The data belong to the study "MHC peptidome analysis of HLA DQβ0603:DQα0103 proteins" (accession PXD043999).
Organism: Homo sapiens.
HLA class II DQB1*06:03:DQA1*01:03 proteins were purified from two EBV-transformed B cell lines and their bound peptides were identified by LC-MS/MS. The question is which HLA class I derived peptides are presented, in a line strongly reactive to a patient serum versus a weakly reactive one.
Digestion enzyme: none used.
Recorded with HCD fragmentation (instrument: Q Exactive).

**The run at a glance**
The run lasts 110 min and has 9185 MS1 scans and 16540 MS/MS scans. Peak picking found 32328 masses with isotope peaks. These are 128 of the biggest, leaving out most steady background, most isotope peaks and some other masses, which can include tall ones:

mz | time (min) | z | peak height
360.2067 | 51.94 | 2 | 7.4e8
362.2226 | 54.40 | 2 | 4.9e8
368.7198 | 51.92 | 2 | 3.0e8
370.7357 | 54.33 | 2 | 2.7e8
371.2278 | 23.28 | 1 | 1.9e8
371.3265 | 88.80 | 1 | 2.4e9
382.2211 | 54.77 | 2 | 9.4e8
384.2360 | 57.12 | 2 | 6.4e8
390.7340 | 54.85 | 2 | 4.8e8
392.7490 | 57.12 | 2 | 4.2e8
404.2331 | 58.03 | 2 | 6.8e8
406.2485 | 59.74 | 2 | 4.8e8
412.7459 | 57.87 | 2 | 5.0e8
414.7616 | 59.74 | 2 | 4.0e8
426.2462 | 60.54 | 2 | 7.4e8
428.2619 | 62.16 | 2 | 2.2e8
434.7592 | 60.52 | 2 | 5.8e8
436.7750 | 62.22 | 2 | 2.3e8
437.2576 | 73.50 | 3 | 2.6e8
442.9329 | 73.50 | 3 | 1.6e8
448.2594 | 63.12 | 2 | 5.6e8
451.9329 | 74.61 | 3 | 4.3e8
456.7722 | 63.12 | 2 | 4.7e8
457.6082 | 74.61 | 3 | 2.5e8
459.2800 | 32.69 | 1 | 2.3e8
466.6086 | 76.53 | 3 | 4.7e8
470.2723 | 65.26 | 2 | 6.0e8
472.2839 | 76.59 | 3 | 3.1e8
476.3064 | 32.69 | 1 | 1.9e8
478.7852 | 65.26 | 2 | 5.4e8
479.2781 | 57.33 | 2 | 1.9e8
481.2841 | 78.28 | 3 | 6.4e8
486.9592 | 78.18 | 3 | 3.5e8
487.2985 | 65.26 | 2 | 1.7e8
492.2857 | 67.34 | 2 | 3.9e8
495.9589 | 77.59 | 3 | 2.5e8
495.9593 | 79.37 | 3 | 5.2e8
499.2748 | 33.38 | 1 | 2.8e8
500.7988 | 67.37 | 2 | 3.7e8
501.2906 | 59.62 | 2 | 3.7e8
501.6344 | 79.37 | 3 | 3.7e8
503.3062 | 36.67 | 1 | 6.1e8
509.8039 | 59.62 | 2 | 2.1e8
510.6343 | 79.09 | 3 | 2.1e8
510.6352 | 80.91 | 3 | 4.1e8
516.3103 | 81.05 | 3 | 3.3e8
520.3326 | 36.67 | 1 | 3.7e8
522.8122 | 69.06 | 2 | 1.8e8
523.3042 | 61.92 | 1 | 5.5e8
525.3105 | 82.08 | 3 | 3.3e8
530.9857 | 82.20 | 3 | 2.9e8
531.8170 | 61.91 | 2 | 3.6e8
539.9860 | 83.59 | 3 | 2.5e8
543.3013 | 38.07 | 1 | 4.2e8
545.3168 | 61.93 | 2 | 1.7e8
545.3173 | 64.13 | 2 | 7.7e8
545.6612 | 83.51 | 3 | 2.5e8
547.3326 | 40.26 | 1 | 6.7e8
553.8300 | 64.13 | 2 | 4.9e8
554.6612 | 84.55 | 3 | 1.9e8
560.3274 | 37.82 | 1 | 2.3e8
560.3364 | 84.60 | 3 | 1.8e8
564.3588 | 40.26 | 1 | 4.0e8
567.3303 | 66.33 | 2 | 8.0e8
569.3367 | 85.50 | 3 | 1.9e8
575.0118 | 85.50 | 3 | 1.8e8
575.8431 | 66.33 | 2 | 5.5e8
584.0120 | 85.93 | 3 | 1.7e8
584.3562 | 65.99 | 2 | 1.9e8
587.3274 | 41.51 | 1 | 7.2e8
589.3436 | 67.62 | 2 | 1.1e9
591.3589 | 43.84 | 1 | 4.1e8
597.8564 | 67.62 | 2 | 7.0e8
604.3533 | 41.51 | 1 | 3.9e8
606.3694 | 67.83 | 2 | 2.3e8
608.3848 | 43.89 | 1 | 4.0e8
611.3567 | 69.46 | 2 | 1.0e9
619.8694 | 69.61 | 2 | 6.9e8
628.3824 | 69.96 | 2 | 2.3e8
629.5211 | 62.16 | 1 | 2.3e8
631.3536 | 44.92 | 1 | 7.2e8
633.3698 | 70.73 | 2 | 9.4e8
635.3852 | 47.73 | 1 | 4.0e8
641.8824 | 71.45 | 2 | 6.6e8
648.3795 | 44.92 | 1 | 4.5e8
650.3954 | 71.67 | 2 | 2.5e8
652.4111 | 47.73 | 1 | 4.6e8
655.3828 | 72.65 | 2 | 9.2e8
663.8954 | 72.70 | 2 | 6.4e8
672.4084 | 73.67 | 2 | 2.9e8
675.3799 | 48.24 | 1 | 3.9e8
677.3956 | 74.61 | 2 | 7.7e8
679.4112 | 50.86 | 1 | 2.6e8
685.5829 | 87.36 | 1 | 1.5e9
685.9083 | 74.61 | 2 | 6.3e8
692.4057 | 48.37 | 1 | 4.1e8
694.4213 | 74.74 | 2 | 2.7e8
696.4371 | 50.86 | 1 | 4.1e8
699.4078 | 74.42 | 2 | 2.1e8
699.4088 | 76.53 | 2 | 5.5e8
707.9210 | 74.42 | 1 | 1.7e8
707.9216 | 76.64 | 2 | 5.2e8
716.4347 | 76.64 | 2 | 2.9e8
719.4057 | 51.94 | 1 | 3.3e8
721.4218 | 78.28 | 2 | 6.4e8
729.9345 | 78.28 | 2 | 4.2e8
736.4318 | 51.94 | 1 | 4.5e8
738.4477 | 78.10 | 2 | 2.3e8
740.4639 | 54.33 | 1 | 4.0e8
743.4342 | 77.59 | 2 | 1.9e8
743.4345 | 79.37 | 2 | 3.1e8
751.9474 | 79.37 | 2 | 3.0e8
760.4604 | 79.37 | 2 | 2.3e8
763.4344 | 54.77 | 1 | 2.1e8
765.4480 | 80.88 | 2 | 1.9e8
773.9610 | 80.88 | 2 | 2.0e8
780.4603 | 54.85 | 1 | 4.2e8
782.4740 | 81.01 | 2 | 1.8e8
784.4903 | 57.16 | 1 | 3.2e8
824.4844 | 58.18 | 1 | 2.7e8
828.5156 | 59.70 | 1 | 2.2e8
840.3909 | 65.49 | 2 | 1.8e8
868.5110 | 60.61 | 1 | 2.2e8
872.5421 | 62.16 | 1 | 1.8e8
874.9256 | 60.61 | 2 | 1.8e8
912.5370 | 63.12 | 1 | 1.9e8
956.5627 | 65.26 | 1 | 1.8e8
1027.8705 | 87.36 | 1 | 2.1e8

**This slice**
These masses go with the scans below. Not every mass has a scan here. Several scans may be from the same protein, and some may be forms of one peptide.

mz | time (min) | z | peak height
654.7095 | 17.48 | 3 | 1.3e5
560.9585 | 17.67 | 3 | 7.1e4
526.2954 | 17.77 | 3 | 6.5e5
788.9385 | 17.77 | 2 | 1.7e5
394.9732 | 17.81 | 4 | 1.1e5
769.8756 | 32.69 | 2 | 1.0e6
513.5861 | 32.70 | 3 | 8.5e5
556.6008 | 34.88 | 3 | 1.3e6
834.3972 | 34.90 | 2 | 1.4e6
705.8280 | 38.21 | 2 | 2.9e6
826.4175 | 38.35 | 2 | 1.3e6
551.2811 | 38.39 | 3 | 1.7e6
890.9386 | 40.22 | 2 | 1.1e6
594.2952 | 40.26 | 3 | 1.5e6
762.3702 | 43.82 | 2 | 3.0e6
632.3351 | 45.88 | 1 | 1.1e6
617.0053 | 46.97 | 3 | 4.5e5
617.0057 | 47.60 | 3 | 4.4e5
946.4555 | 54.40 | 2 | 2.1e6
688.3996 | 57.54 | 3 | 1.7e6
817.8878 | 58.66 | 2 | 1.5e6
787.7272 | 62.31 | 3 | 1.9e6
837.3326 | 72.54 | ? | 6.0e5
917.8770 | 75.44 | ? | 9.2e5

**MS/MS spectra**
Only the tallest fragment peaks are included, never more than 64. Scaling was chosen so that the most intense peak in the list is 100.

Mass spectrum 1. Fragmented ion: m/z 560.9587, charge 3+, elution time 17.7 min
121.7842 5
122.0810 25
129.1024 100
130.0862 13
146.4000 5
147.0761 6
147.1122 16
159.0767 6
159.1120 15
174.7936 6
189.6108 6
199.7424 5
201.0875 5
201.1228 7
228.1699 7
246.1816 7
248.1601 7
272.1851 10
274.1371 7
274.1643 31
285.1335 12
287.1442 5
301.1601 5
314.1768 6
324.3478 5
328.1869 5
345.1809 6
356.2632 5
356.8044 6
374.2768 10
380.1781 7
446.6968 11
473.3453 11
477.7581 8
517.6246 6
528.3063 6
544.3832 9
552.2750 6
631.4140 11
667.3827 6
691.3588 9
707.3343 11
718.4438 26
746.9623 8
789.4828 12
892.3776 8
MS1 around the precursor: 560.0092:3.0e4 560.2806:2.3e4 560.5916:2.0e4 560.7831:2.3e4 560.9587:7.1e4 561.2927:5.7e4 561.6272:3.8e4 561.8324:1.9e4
Sequence: RKM[Oxidation]DETDASSAVKVK - confident, 99%
From: TAR DNA-binding protein 43 (TARDBP, Q13148)
Peak identities:
* 129.1024 = y1-18
* 130.0862 = y1-17
* 147.1122 = y1
* 228.1699 = y2-18
* 246.1816 = y2
* 274.1371 = b4(2+)
* 356.2632 = y3-18
* 374.2768 = y3
* 380.1781 = b6-18(2+)
* 446.6968 = b7(2+)
* 473.3453 = y4
* 544.3832 = y5
* 631.4140 = y6
* 718.4438 = y7
* 789.4828 = y8
* 892.3776 = b7

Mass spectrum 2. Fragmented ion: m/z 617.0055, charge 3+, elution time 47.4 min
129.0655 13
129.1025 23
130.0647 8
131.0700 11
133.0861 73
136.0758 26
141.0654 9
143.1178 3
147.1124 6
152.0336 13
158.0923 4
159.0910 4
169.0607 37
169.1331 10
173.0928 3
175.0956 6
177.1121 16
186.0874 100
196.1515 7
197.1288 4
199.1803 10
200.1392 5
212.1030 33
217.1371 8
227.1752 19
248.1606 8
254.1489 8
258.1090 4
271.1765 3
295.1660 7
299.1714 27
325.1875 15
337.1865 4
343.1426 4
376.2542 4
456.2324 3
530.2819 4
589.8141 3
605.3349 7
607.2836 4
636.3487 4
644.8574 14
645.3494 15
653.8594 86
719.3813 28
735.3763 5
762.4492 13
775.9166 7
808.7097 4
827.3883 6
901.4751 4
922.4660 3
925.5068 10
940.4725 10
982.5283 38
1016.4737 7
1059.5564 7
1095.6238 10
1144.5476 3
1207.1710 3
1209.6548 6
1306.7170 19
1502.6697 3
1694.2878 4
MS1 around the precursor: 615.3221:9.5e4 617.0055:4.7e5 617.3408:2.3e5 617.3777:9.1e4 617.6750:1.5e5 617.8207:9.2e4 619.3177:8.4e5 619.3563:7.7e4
Sequence: GQILMPNIGYGSNKKTK - confident, 99%
From: Large ribosomal subunit protein eL32 (RPL32, P62910)
Peak identities:
* 129.1025 = y1-18
* 136.0758 = Y immonium
* 147.1124 = y1
* 158.0923 = a2
* 169.0607 = b2-17
* 186.0874 = b2
* 199.1803 = internal IL-28
* 212.1030 = internal PN
* 227.1752 = internal IL
* 248.1606 = y2
* 271.1765 = a3
* 299.1714 = b3
* 325.1875 = internal PNI
* 343.1426 = internal MPN
* 376.2542 = y3
* 605.3349 = y11(2+)
* 644.8574 = y12-18(2+)
* 645.3494 = y12-17(2+)
* 653.8594 = y12(2+)
* 719.3813 = y13(2+)
* 762.4492 = y7
* 775.9166 = y14(2+)
* 925.5068 = y8
* 982.5283 = y9
* 1095.6238 = y10
* 1209.6548 = y11
* 1306.7170 = y12

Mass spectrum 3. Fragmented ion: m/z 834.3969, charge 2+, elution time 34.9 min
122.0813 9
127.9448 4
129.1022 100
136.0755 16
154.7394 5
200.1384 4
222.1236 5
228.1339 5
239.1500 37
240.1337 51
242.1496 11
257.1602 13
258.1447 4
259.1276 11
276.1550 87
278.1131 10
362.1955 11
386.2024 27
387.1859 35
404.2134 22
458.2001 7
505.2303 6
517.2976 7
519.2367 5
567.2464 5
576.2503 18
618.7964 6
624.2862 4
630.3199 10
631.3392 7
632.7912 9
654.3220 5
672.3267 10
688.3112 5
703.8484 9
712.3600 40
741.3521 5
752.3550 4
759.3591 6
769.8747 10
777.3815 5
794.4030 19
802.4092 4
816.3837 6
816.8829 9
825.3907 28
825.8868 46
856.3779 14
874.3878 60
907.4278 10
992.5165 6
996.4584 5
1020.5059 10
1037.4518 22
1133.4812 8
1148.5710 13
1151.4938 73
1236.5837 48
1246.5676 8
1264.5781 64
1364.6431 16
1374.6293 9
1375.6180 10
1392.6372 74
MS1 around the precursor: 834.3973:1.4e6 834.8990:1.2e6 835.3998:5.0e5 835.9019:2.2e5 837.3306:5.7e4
Sequence: EDGRTLSDYNIQKE - confident, 99%
From: Ubiquitin-ribosomal protein eL40 fusion protein (UBA52, P62987) (or a close relative)
Peak identities:
* 136.0755 = Y immonium
* 200.1384 = internal NI-28
* 228.1339 = internal NI
* 242.1496 = internal IQ
* 257.1602 = internal QK
* 258.1447 = y2-18
* 259.1276 = y2-17
* 276.1550 = y2
* 278.1131 = internal YN
* 386.2024 = y3-18
* 387.1859 = y3-17
* 404.2134 = y3
* 458.2001 = b4
* 517.2976 = y4
* 567.2464 = b10-18(2+)
* 576.2503 = b10(2+)
* 631.3392 = y5
* 632.7912 = b11(2+)
* 654.3220 = b6-18
* 672.3267 = b6
* 688.3112 = b12-17(2+)
* 703.8484 = y12-17(2+)
* 712.3600 = y12(2+)
* 741.3521 = b7-18
* 752.3550 = b13-17(2+)
* 759.3591 = b7
* 769.8747 = y13(2+)
* 777.3815 = y6-17
* 794.4030 = y6
* 825.3907 = precursor-18(2+)
* 825.8868 = precursor-17(2+)
* 856.3779 = b8-18
* 874.3878 = b8
* 996.4584 = y8
* 1037.4518 = b9
* 1133.4812 = b10-18
* 1151.4938 = b10
* 1236.5837 = a11
* 1246.5676 = b11-18
* 1264.5781 = b11
* 1364.6431 = a12
* 1374.6293 = b12-18
* 1375.6180 = b12-17
* 1392.6372 = b12

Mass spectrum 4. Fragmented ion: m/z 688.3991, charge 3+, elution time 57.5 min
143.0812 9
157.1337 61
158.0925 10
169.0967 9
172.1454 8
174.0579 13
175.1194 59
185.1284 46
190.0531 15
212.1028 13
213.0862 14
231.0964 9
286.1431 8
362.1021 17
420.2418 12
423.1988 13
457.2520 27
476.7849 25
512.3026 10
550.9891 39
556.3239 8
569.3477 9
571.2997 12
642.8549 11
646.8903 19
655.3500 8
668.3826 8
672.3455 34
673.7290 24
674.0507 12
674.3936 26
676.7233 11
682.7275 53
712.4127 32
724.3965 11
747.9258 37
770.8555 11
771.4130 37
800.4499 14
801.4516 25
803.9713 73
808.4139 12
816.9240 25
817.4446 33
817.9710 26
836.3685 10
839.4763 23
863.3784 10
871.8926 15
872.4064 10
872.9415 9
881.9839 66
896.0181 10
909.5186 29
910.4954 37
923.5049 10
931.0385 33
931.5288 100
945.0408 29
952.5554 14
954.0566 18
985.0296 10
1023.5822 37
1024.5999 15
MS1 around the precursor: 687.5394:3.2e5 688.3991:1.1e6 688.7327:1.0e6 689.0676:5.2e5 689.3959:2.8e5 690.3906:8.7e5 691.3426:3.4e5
Sequence: AIVERAAQLAIRVTNPNAR - confident, 99%
From: Large ribosomal subunit protein eL32 (RPL32, P62910)
Peak identities:
* 143.0812 = internal AA
* 157.1337 = a2
* 158.0925 = y1-17
* 175.1194 = y1
* 185.1284 = b2
* 212.1028 = internal NP
* 420.2418 = b8(2+)
* 457.2520 = y4
* 476.7849 = b9(2+)
* 512.3026 = b10(2+)
* 556.3239 = y10(2+)
* 569.3477 = b5
* 571.2997 = y5
* 646.8903 = b12(2+)
* 668.3826 = y12-17(2+)
* 672.3455 = y6
* 682.7275 = precursor-17(3+)
* 712.4127 = y13(2+)
* 747.9258 = y14(2+)
* 771.4130 = y7
* 803.9713 = b15(2+)
* 839.4763 = b8
* 881.9839 = y16-17(2+)
* 909.5186 = b17(2+)
* 910.4954 = y8-17
* 931.0385 = y17-18(2+)
* 931.5288 = y17-17(2+)
* 945.0408 = b18(2+)
* 952.5554 = b9
* 1023.5822 = b10

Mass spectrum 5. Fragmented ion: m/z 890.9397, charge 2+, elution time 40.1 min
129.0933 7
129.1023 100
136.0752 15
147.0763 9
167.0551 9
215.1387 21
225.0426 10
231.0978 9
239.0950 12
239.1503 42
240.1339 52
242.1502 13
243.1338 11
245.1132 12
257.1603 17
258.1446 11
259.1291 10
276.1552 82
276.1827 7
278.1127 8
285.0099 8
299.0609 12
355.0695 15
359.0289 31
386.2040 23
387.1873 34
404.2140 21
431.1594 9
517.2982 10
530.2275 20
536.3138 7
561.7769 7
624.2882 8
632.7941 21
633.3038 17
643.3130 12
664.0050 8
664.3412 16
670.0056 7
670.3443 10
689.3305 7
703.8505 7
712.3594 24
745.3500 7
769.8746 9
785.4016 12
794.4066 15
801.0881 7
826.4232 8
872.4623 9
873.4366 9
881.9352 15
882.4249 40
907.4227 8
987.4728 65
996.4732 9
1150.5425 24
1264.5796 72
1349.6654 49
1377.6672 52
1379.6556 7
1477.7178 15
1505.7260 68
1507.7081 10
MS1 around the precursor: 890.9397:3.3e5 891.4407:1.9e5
Relative to scan 3, the neutral mass is about 113.09 Da heavier. The peaks in common include scan 3's y2, y3, y4, y6, y8, y12(2+) and y13(2+). Moved by the same mass, divided by the ion's charge: that scan's b8 to 987.4728 (b9 here), b9 to 1150.5425 (b10 here), b10 to 1264.5796 (b11 here), b10(2+) to 632.7941 (b11(2+) here), b11 to 1377.6672 (b12 here).
Sequence: LEDGRTLSDYNIQKE - confident, 99%
From: Ubiquitin-ribosomal protein eL40 fusion protein (UBA52, P62987) (or a close relative)
Peak identities:
* 136.0752 = Y immonium
* 215.1387 = a2
* 242.1502 = internal IQ
* 243.1338 = b2
* 257.1603 = internal QK
* 258.1446 = y2-18
* 259.1291 = y2-17
* 276.1552 = y2
* 278.1127 = internal YN
* 386.2040 = y3-18
* 387.1873 = y3-17
* 404.2140 = y3
* 517.2982 = y4
* 624.2882 = b11-17(2+)
* 632.7941 = b11(2+)
* 689.3305 = b12(2+)
* 703.8505 = y12-17(2+)
* 712.3594 = y12(2+)
* 769.8746 = y13(2+)
* 794.4066 = y6
* 881.9352 = precursor-18(2+)
* 882.4249 = precursor-17(2+)
* 987.4728 = b9
* 996.4732 = y8
* 1150.5425 = b10
* 1264.5796 = b11
* 1349.6654 = y11-17
* 1377.6672 = b12
* 1505.7260 = b13

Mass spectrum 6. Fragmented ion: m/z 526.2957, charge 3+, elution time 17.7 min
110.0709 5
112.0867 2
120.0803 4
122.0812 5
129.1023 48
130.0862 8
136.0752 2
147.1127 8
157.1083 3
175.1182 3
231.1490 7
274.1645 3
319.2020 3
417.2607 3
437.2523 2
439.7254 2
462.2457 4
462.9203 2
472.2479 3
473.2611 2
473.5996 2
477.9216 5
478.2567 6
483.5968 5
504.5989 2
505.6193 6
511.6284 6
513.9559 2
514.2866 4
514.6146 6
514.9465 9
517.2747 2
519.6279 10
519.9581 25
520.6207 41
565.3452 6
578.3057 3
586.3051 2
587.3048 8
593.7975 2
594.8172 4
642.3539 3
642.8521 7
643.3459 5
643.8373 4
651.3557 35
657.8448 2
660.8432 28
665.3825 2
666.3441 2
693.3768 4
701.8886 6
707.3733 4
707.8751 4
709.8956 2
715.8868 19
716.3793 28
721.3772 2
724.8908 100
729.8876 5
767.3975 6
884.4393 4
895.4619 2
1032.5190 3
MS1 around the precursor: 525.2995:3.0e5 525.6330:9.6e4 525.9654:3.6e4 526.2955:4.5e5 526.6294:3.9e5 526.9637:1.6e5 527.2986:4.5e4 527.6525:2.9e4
Sequence: KFIRHQSDRYVK - confident, 99%
From: Large ribosomal subunit protein eL32 (RPL32, P62910)
Peak identities:
* 110.0709 = H immonium
* 112.0867 = R-17 immonium
* 120.0803 = F immonium
* 129.1023 = y1-18
* 130.0862 = y1-17
* 136.0752 = Y immonium
* 147.1127 = y1
* 417.2607 = internal FIR
* 439.7254 = y7-17(2+)
* 483.5968 = y11(3+)
* 520.6207 = precursor-17(3+)
* 565.3452 = y4
* 586.3051 = y9-17(2+)
* 594.8172 = y9(2+)
* 642.3539 = y10-18(2+)
* 651.3557 = y10(2+)
* 657.8448 = b10-17(2+)
* 665.3825 = b5-17
* 666.3441 = b10(2+)
* 707.3733 = b11-17(2+)
* 707.8751 = b11-17(2+) iso1
* 715.8868 = b11(2+)
* 716.3793 = y11-17(2+)
* 724.8908 = y11(2+)
* 767.3975 = y6
* 895.4619 = y7
* 1032.5190 = y8

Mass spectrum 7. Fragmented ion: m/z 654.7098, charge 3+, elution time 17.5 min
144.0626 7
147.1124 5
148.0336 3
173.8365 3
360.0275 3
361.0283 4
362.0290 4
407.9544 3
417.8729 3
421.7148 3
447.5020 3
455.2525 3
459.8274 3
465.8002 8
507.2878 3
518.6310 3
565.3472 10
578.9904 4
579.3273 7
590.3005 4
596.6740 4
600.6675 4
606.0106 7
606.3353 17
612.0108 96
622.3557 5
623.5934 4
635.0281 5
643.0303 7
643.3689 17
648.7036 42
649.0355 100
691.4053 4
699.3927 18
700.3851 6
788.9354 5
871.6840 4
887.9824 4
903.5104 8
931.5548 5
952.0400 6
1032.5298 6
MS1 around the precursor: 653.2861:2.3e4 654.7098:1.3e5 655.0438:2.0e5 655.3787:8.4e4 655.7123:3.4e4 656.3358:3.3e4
Against scan 6, the neutral mass is about 385.24 Da heavier. Recurring here: that scan's y1, y4 and y8.
Sequence: RTKKFIRHQSDRYVK - possible, 60%
From: Large ribosomal subunit protein eL32 (RPL32, P62910), if the peptide is right
Peak identities:
* 147.1124 = y1
* 465.8002 = b7(2+)
* 565.3472 = y4
* 648.7036 = precursor-18(3+)
* 649.0355 = precursor-17(3+)
* 699.3927 = b11(2+)
* 788.9354 = y12(2+)
* 903.5104 = y14(2+)
* 1032.5298 = y8

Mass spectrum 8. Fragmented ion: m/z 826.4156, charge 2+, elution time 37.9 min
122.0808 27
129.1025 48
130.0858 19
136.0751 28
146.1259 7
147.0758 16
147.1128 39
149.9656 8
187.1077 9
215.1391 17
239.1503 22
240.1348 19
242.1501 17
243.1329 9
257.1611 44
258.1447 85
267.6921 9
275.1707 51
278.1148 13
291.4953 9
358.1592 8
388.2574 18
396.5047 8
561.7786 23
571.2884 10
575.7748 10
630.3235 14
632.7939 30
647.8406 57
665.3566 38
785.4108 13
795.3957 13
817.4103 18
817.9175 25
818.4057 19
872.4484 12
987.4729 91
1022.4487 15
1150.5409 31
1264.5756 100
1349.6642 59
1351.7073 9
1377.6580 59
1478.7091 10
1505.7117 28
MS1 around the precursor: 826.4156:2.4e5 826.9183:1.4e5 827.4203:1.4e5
Against scan 5, this peptide measures about 129.05 Da lighter. Recurring here: that scan's b2, b9, b10, b11, b11(2+), b12 and b13. Shifted by that mass, divided by the ion's charge: scan 5's y2 to 147.1128 (y1 here), y3 to 275.1707 (y2 here), y4 to 388.2574 (y3 here), y6 to 665.3566 (y5 here), y12(2+) to 647.8406 (y11(2+) here).
Sequence: LEDGRTLSDYNIQK - confident, 99%
From: Ubiquitin-ribosomal protein eL40 fusion protein (UBA52, P62987) (or a close relative)
Peak identities:
* 129.1025 = y1-18
* 130.0858 = y1-17
* 136.0751 = Y immonium
* 147.1128 = y1
* 215.1391 = a2
* 242.1501 = internal IQ
* 243.1329 = b2
* 257.1611 = y2-18
* 258.1447 = y2-17
* 275.1707 = y2
* 278.1148 = internal YN
* 358.1592 = b3
* 388.2574 = y3
* 571.2884 = b5
* 575.7748 = b10(2+)
* 632.7939 = b11(2+)
* 647.8406 = y11(2+)
* 665.3566 = y5
* 785.4108 = b7
* 817.4103 = precursor-18(2+)
* 817.9175 = precursor-17(2+)
* 872.4484 = b8
* 987.4729 = b9
* 1150.5409 = b10
* 1264.5756 = b11
* 1349.6642 = a12
* 1377.6580 = b12
* 1505.7117 = b13

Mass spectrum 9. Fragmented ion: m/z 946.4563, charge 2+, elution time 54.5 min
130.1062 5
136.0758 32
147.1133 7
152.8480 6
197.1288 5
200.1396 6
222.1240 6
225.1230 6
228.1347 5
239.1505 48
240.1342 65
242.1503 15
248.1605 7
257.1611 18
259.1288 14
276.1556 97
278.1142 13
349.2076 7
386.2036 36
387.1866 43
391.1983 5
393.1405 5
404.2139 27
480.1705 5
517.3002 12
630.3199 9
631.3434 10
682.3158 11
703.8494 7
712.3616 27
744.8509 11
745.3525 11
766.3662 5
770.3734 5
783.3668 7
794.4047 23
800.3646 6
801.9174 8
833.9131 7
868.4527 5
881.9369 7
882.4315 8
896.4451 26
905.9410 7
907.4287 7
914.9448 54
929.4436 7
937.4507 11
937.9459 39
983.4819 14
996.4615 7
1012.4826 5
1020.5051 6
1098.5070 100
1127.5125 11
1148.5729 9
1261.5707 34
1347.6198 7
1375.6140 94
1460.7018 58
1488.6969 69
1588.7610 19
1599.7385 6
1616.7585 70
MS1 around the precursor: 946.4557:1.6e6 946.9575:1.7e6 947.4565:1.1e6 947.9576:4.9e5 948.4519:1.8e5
Against scan 5, the neutral mass is about 111.03 Da heavier. The peaks in common include scan 5's y2, y3, y4, y6, y8 and y12(2+). Moved by the same mass, divided by the ion's charge: scan 5's b9 to 1098.5070 (b10 here), b10 to 1261.5707 (b11 here), b11 to 1375.6140 (b12 here), b12 to 1488.6969 (b13 here), b12(2+) to 744.8509 (b13(2+) here).
Sequence: [Gln->pyro-Glu]-QLEDGRTLSDYNIQKE - confident, 99%
From: Ubiquitin-ribosomal protein eL40 fusion protein (UBA52, P62987) (or a close relative)
Peak identities:
* 136.0758 = Y immonium
* 197.1288 = a2
* 200.1396 = internal NI-28
* 225.1230 = b2
* 228.1347 = internal NI
* 242.1503 = internal IQ
* 257.1611 = internal QK
* 259.1288 = y2-17
* 276.1556 = y2
* 278.1142 = internal YN
* 386.2036 = y3-18
* 387.1866 = y3-17
* 391.1983 = internal YNI
* 393.1405 = internal DYN
* 404.2139 = y3
* 480.1705 = internal SDYN
* 517.3002 = y4
* 631.3434 = y5
* 682.3158 = b6
* 703.8494 = y12-17(2+)
* 712.3616 = y12(2+)
* 744.8509 = b13(2+)
* 745.3525 = b13(2+) iso1
* 783.3668 = b7
* 794.4047 = y6
* 800.3646 = b14-17(2+)
* 868.4527 = a8
* 881.9369 = y15-18(2+)
* 882.4315 = y15-17(2+)
* 896.4451 = b8
* 937.4507 = precursor-18(2+)
* 937.9459 = precursor-17(2+)
* 983.4819 = b9
* 996.4615 = y8
* 1098.5070 = b10
* 1261.5707 = b11
* 1347.6198 = a12
* 1375.6140 = b12
* 1460.7018 = a13
* 1488.6969 = b13
* 1588.7610 = a14
* 1599.7385 = b14-17
* 1616.7585 = b14

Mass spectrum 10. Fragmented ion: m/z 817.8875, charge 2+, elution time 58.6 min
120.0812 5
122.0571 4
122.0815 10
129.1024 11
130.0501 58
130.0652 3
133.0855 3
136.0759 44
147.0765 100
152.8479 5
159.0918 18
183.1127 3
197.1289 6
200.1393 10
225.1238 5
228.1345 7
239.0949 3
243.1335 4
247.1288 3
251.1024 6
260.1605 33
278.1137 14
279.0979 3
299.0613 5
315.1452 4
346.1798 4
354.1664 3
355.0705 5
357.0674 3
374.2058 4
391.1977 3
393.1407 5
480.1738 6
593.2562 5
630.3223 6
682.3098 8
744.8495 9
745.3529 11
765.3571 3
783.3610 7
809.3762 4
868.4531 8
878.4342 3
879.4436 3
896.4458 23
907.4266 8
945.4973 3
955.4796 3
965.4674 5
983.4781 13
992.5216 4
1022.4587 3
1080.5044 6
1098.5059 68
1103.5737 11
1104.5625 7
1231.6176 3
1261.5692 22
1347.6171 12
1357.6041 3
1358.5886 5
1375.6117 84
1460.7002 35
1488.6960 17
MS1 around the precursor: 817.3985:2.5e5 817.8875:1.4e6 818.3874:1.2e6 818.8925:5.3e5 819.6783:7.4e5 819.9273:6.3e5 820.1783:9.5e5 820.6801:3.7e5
Against scan 9, the neutral mass is about 257.14 Da lighter. The peaks in common include scan 9's b7, b8, b9, b10, b11, b12, b13 and b13(2+). Moved by the same mass: that scan's y3 to 147.0765 (y1 here), y4 to 260.1605 (y2 here), y5 to 374.2058 (y3 here).
Sequence: [Gln->pyro-Glu]-QLEDGRTLSDYNIQ - confident, 98%
From: Ubiquitin-ribosomal protein eL40 fusion protein (UBA52, P62987) (or a close relative)
Peak identities:
* 130.0501 = y1-17
* 136.0759 = Y immonium
* 147.0765 = y1
* 197.1289 = a2
* 200.1393 = internal NI-28
* 225.1238 = b2
* 228.1345 = internal NI
* 243.1335 = y2-17
* 251.1024 = internal DY-28
* 260.1605 = y2
* 278.1137 = internal YN
* 279.0979 = internal DY
* 354.1664 = b3
* 374.2058 = y3
* 391.1977 = internal YNI
* 393.1407 = internal DYN
* 480.1738 = internal SDYN
* 682.3098 = b6
* 744.8495 = b13(2+)
* 745.3529 = b13(2+) iso1
* 765.3571 = b7-18
* 783.3610 = b7
* 809.3762 = precursor-17(2+)
* 868.4531 = a8
* 878.4342 = b8-18
* 879.4436 = b8-18 iso1
* 896.4458 = b8
* 955.4796 = a9
* 965.4674 = b9-18
* 983.4781 = b9
* 1080.5044 = b10-18
* 1098.5059 = b10
* 1261.5692 = b11
* 1347.6171 = a12
* 1357.6041 = b12-18
* 1358.5886 = b12-17
* 1375.6117 = b12
* 1460.7002 = a13
* 1488.6960 = b13

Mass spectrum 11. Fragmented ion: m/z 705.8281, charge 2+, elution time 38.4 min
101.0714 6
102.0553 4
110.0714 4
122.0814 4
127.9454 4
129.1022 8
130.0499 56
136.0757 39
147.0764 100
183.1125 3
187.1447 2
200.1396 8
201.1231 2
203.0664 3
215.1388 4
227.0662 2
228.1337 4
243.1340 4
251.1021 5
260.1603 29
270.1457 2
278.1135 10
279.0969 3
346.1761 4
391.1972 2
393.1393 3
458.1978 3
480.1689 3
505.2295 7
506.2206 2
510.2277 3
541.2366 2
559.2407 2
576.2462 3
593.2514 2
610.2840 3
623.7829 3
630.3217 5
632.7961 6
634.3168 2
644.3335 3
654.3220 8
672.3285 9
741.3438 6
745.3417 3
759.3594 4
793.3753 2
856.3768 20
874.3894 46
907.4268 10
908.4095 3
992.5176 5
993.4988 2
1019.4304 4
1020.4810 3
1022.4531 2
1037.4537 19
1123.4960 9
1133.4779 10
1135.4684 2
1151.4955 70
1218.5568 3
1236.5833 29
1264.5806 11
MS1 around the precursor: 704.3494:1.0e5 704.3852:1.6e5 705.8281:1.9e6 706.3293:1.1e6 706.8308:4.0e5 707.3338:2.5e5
Against scan 3, this peptide measures about 257.14 Da lighter. The peaks in common include that scan's b6, b7, b8, b9, b10, b10(2+), b11 and b11(2+). Moved by the same mass: scan 3's y3 to 147.0764 (y1 here), y4 to 260.1603 (y2 here).
Sequence: EDGRTLSDYNIQ - confident, 99%
From: Ubiquitin-ribosomal protein eL40 fusion protein (UBA52, P62987) (or a close relative)
Peak identities:
* 101.0714 = Q immonium
* 102.0553 = a1
* 130.0499 = y1-17
* 136.0757 = Y immonium
* 147.0764 = y1
* 183.1125 = internal LS-18
* 187.1447 = internal TL-28
* 200.1396 = internal NI-28
* 201.1231 = internal LS
* 203.0664 = internal SD
* 215.1388 = internal TL
* 227.0662 = b2-18
* 228.1337 = internal NI
* 243.1340 = y2-17
* 251.1021 = internal DY-28
* 260.1603 = y2
* 278.1135 = internal YN
* 279.0969 = internal DY
* 391.1972 = internal YNI
* 393.1393 = internal DYN
* 458.1978 = b4
* 480.1689 = internal SDYN
* 506.2206 = internal DYNI
* 510.2277 = b9-18(2+)
* 541.2366 = b5-18
* 559.2407 = b5
* 576.2462 = b10(2+)
* 623.7829 = b11-18(2+)
* 632.7961 = b11(2+)
* 644.3335 = a6
* 654.3220 = b6-18
* 672.3285 = b6
* 741.3438 = b7-18
* 759.3594 = b7
* 856.3768 = b8-18
* 874.3894 = b8
* 1019.4304 = b9-18
* 1037.4537 = b9
* 1123.4960 = a10
* 1133.4779 = b10-18
* 1151.4955 = b10
* 1236.5833 = a11
* 1264.5806 = b11

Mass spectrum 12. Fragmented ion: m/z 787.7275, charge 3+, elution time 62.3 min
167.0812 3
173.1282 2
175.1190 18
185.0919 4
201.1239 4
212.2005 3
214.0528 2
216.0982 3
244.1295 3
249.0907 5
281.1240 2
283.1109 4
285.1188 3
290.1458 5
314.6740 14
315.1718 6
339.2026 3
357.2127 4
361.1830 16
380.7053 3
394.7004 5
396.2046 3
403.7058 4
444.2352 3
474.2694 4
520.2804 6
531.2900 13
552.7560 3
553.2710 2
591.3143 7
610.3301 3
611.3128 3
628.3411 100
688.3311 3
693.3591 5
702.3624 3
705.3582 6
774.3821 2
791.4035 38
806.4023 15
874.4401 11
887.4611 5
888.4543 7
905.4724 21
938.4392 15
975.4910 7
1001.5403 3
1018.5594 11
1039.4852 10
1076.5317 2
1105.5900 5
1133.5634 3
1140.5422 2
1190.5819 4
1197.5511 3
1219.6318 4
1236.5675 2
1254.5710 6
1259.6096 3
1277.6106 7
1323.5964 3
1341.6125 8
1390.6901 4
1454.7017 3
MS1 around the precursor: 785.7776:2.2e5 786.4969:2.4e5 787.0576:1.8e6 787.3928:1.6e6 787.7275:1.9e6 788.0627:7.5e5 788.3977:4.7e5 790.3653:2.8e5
Sequence: no reliable match

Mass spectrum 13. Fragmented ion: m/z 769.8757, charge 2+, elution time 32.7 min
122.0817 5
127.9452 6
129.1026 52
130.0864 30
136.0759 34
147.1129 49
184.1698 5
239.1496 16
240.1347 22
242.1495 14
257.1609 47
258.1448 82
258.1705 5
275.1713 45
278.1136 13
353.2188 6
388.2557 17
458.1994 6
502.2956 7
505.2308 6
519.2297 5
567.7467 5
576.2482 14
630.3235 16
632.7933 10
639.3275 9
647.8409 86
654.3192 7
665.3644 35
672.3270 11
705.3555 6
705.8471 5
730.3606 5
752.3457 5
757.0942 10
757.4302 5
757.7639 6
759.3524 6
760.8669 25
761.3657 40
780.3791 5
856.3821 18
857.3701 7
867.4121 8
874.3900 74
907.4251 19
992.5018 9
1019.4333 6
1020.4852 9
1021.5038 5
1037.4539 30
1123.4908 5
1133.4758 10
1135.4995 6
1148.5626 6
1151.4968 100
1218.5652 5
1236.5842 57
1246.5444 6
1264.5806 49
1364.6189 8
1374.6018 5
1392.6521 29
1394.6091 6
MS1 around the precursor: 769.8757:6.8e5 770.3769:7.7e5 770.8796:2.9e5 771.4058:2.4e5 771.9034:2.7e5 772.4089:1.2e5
Against scan 8, the neutral mass is about 113.08 Da lighter. The peaks in common include that scan's y1, y2, y3, y5 and y11(2+). Moved by the same mass, divided by the ion's charge: scan 8's b5 to 458.1994 (b4 here), b7 to 672.3270 (b6 here), b9 to 874.3900 (b8 here), b10 to 1037.4539 (b9 here), b10(2+) to 519.2297 (b9(2+) here).
Sequence: EDGRTLSDYNIQK - confident, 99%
From: Ubiquitin-ribosomal protein eL40 fusion protein (UBA52, P62987) (or a close relative)
Peak identities:
* 129.1026 = y1-18
* 130.0864 = y1-17
* 136.0759 = Y immonium
* 147.1129 = y1
* 242.1495 = internal IQ
* 257.1609 = y2-18
* 258.1448 = y2-17
* 275.1713 = y2
* 278.1136 = internal YN
* 388.2557 = y3
* 458.1994 = b4
* 502.2956 = y4
* 519.2297 = b9(2+)
* 576.2482 = b10(2+)
* 632.7933 = b11(2+)
* 639.3275 = y11-17(2+)
* 647.8409 = y11(2+)
* 654.3192 = b6-18
* 665.3644 = y5
* 672.3270 = b6
* 705.3555 = y12(2+)
* 760.8669 = precursor-18(2+)
* 761.3657 = precursor-17(2+)
* 856.3821 = b8-18
* 857.3701 = b8-17
* 867.4121 = y7
* 874.3900 = b8
* 1019.4333 = b9-18
* 1037.4539 = b9
* 1133.4758 = b10-18
* 1151.4968 = b10
* 1236.5842 = a11
* 1264.5806 = b11

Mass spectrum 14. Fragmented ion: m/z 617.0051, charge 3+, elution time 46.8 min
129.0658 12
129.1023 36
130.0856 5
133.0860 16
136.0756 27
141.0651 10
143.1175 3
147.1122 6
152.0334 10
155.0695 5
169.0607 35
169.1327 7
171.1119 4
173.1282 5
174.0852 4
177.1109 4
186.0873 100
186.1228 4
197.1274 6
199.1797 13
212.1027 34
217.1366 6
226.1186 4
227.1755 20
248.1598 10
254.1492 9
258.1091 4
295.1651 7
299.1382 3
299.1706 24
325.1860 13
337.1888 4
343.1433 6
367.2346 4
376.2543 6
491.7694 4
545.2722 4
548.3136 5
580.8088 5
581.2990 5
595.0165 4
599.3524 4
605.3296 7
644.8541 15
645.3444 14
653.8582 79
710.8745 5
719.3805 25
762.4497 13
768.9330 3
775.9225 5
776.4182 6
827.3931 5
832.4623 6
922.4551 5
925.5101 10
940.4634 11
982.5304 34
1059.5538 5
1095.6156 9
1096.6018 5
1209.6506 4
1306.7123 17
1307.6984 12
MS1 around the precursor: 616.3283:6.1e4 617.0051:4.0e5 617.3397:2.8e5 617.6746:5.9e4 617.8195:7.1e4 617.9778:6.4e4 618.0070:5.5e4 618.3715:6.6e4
Same precursor as scan 2. The peaks in common include that scan's y9, y10, y11, y11(2+), y12, y12(2+), y13(2+) and y14(2+).
Sequence: GQILMPNIGYGSNKKTK - confident, 99%
From: Large ribosomal subunit protein eL32 (RPL32, P62910)
Peak identities:
* 129.1023 = y1-18
* 130.0856 = y1-17
* 136.0756 = Y immonium
* 143.1175 = internal IG-28
* 147.1122 = y1
* 169.0607 = b2-17
* 171.1119 = internal IG
* 186.0873 = b2
* 199.1797 = internal IL-28
* 212.1027 = internal PN
* 227.1755 = internal IL
* 248.1598 = y2
* 299.1706 = b3
* 325.1860 = internal PNI
* 343.1433 = internal MPN
* 376.2543 = y3
* 491.7694 = y9(2+)
* 545.2722 = internal PNIGY
* 548.3136 = y10(2+)
* 605.3296 = y11(2+)
* 644.8541 = y12-18(2+)
* 645.3444 = y12-17(2+)
* 653.8582 = y12(2+)
* 710.8745 = y13-17(2+)
* 719.3805 = y13(2+)
* 762.4497 = y7
* 775.9225 = y14(2+)
* 776.4182 = y14(2+) iso1
* 832.4623 = y15(2+)
* 925.5101 = y8
* 982.5304 = y9
* 1095.6156 = y10
* 1209.6506 = y11
* 1306.7123 = y12

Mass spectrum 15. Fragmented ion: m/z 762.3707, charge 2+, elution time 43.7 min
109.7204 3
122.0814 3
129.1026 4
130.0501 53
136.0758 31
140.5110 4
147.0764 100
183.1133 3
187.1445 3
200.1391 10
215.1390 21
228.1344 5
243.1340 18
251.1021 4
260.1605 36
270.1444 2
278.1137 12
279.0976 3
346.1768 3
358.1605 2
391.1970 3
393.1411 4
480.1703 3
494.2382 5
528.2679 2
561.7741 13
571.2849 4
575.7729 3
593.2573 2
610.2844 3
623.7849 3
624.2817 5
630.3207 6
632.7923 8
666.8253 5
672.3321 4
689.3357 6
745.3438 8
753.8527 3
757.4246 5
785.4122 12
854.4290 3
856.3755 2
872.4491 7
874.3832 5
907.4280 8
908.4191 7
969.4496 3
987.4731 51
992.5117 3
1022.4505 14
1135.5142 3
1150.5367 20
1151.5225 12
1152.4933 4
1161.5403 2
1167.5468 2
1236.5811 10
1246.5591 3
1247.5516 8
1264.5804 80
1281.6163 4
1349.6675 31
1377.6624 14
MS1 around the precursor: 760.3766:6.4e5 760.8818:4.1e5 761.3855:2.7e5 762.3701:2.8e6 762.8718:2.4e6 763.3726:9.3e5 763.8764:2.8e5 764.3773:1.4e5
Relative to scan 11, this peptide measures about 113.09 Da heavier. Shared peaks include that scan's y1 and y2. Shifted by that mass: scan 11's b4 to 571.2849 (b5 here), b5 to 672.3321 (b6 here), b6 to 785.4122 (b7 here), b7 to 872.4491 (b8 here), b8 to 987.4731 (b9 here).
Sequence: LEDGRTLSDYNIQ - confident, 99%
From: Ubiquitin-ribosomal protein eL40 fusion protein (UBA52, P62987) (or a close relative)
Peak identities:
* 130.0501 = y1-17
* 136.0758 = Y immonium
* 147.0764 = y1
* 200.1391 = internal NI-28
* 215.1390 = a2
* 228.1344 = internal NI
* 243.1340 = b2
* 251.1021 = internal DY-28
* 260.1605 = y2
* 278.1137 = internal YN
* 279.0976 = internal DY
* 358.1605 = b3
* 391.1970 = internal YNI
* 393.1411 = internal DYN
* 480.1703 = internal SDYN
* 494.2382 = b9(2+)
* 571.2849 = b5
* 575.7729 = b10(2+)
* 623.7849 = b11-18(2+)
* 624.2817 = b11-17(2+)
* 632.7923 = b11(2+)
* 672.3321 = b6
* 689.3357 = b12(2+)
* 753.8527 = precursor-17(2+)
* 757.4246 = a7
* 785.4122 = b7
* 854.4290 = b8-18
* 872.4491 = b8
* 987.4731 = b9
* 1150.5367 = b10
* 1236.5811 = a11
* 1246.5591 = b11-18
* 1247.5516 = b11-17
* 1264.5804 = b11
* 1281.6163 = y11
* 1349.6675 = a12
* 1377.6624 = b12

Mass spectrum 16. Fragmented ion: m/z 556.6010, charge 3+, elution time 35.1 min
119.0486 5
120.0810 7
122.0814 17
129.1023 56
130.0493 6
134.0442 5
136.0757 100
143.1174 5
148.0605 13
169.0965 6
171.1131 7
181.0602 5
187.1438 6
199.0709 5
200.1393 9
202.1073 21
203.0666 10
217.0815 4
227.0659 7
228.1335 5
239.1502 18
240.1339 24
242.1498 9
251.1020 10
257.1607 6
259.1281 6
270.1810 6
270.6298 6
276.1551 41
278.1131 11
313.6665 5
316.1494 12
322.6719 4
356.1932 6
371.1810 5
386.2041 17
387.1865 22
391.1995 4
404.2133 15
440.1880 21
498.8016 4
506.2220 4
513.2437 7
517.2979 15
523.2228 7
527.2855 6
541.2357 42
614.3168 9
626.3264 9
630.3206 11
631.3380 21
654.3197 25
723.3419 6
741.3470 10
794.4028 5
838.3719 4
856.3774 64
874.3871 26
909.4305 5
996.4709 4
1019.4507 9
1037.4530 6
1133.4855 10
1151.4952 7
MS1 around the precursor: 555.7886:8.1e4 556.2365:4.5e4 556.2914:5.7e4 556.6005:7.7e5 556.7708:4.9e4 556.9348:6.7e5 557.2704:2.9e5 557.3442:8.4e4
Same neutral mass as scan 3, at another charge and at about the same time. Recurring here: scan 3's b9, b10, y2, y3, y4, y5, y6 and y8.
Sequence: EDGRTLSDYNIQKE - confident, 99%
From: Ubiquitin-ribosomal protein eL40 fusion protein (UBA52, P62987) (or a close relative)
Peak identities:
* 130.0493 = y1-18
* 136.0757 = Y immonium
* 148.0605 = y1
* 200.1393 = internal NI-28
* 203.0666 = internal SD
* 217.0815 = a2
* 227.0659 = b2-18
* 228.1335 = internal NI
* 242.1498 = internal IQ
* 257.1607 = internal QK
* 259.1281 = y2-17
* 276.1551 = y2
* 278.1131 = internal YN
* 316.1494 = internal LSD
* 356.1932 = internal NIQ
* 371.1810 = b7-18(2+)
* 386.2041 = y3-18
* 387.1865 = y3-17
* 391.1995 = internal YNI
* 404.2133 = y3
* 440.1880 = b4-18
* 506.2220 = internal DYNI
* 517.2979 = y4
* 541.2357 = b5-18
* 614.3168 = y5-17
* 631.3380 = y5
* 654.3197 = b6-18
* 741.3470 = b7-18
* 794.4028 = y6
* 856.3774 = b8-18
* 874.3871 = b8
* 909.4305 = y7
* 996.4709 = y8
* 1019.4507 = b9-18
* 1037.4530 = b9
* 1133.4855 = b10-18
* 1151.4952 = b10

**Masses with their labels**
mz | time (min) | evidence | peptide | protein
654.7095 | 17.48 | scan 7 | RTKKFIRHQSDRYVK (uncertain) | RPL32, if the peptide is right
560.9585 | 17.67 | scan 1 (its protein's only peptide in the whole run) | RKM[Oxidation]DETDASSAVKVK | TARDBP (rests on one peptide)
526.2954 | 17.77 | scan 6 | KFIRHQSDRYVK | RPL32
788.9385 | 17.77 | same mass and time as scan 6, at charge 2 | KFIRHQSDRYVK | RPL32
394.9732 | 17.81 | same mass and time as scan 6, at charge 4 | KFIRHQSDRYVK | RPL32
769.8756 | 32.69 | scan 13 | EDGRTLSDYNIQK | UBA52 (or a close relative)
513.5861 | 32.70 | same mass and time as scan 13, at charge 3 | EDGRTLSDYNIQK | UBA52 (or a close relative)
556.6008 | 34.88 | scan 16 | EDGRTLSDYNIQKE | UBA52 (or a close relative)
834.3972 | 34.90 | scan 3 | EDGRTLSDYNIQKE | UBA52 (or a close relative)
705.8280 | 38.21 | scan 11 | EDGRTLSDYNIQ | UBA52 (or a close relative)
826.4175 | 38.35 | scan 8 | LEDGRTLSDYNIQK | UBA52 (or a close relative)
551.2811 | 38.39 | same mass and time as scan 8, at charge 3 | LEDGRTLSDYNIQK | UBA52 (or a close relative)
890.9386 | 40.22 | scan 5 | LEDGRTLSDYNIQKE | UBA52 (or a close relative)
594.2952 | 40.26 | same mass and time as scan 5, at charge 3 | LEDGRTLSDYNIQKE | UBA52 (or a close relative)
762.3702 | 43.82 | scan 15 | LEDGRTLSDYNIQ | UBA52 (or a close relative)
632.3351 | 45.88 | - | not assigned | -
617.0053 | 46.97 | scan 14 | GQILMPNIGYGSNKKTK | RPL32
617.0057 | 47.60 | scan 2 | GQILMPNIGYGSNKKTK | RPL32
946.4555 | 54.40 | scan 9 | [Gln->pyro-Glu]-QLEDGRTLSDYNIQKE | UBA52 (or a close relative)
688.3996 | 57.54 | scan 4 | AIVERAAQLAIRVTNPNAR | RPL32
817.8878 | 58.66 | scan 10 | [Gln->pyro-Glu]-QLEDGRTLSDYNIQ | UBA52 (or a close relative)
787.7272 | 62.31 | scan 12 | not assigned | -
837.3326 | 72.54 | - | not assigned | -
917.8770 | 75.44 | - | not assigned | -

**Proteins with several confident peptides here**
- Scans 2, 4, 6 and 14: 3 peptides of Large ribosomal subunit protein eL32 (RPL32, P62910). These scans cover residues 19-30, 51-67 and 110-128 of its 135 residues. Scan 7 may belong here too.
- Scans 3, 5, 8, 9, 10, 11, 13, 15 and 16: 8 peptides of Ubiquitin-ribosomal protein eL40 fusion protein (UBA52, P62987). These scans cover residues 49-64 of its 128 residues. Each could also come from a close relative.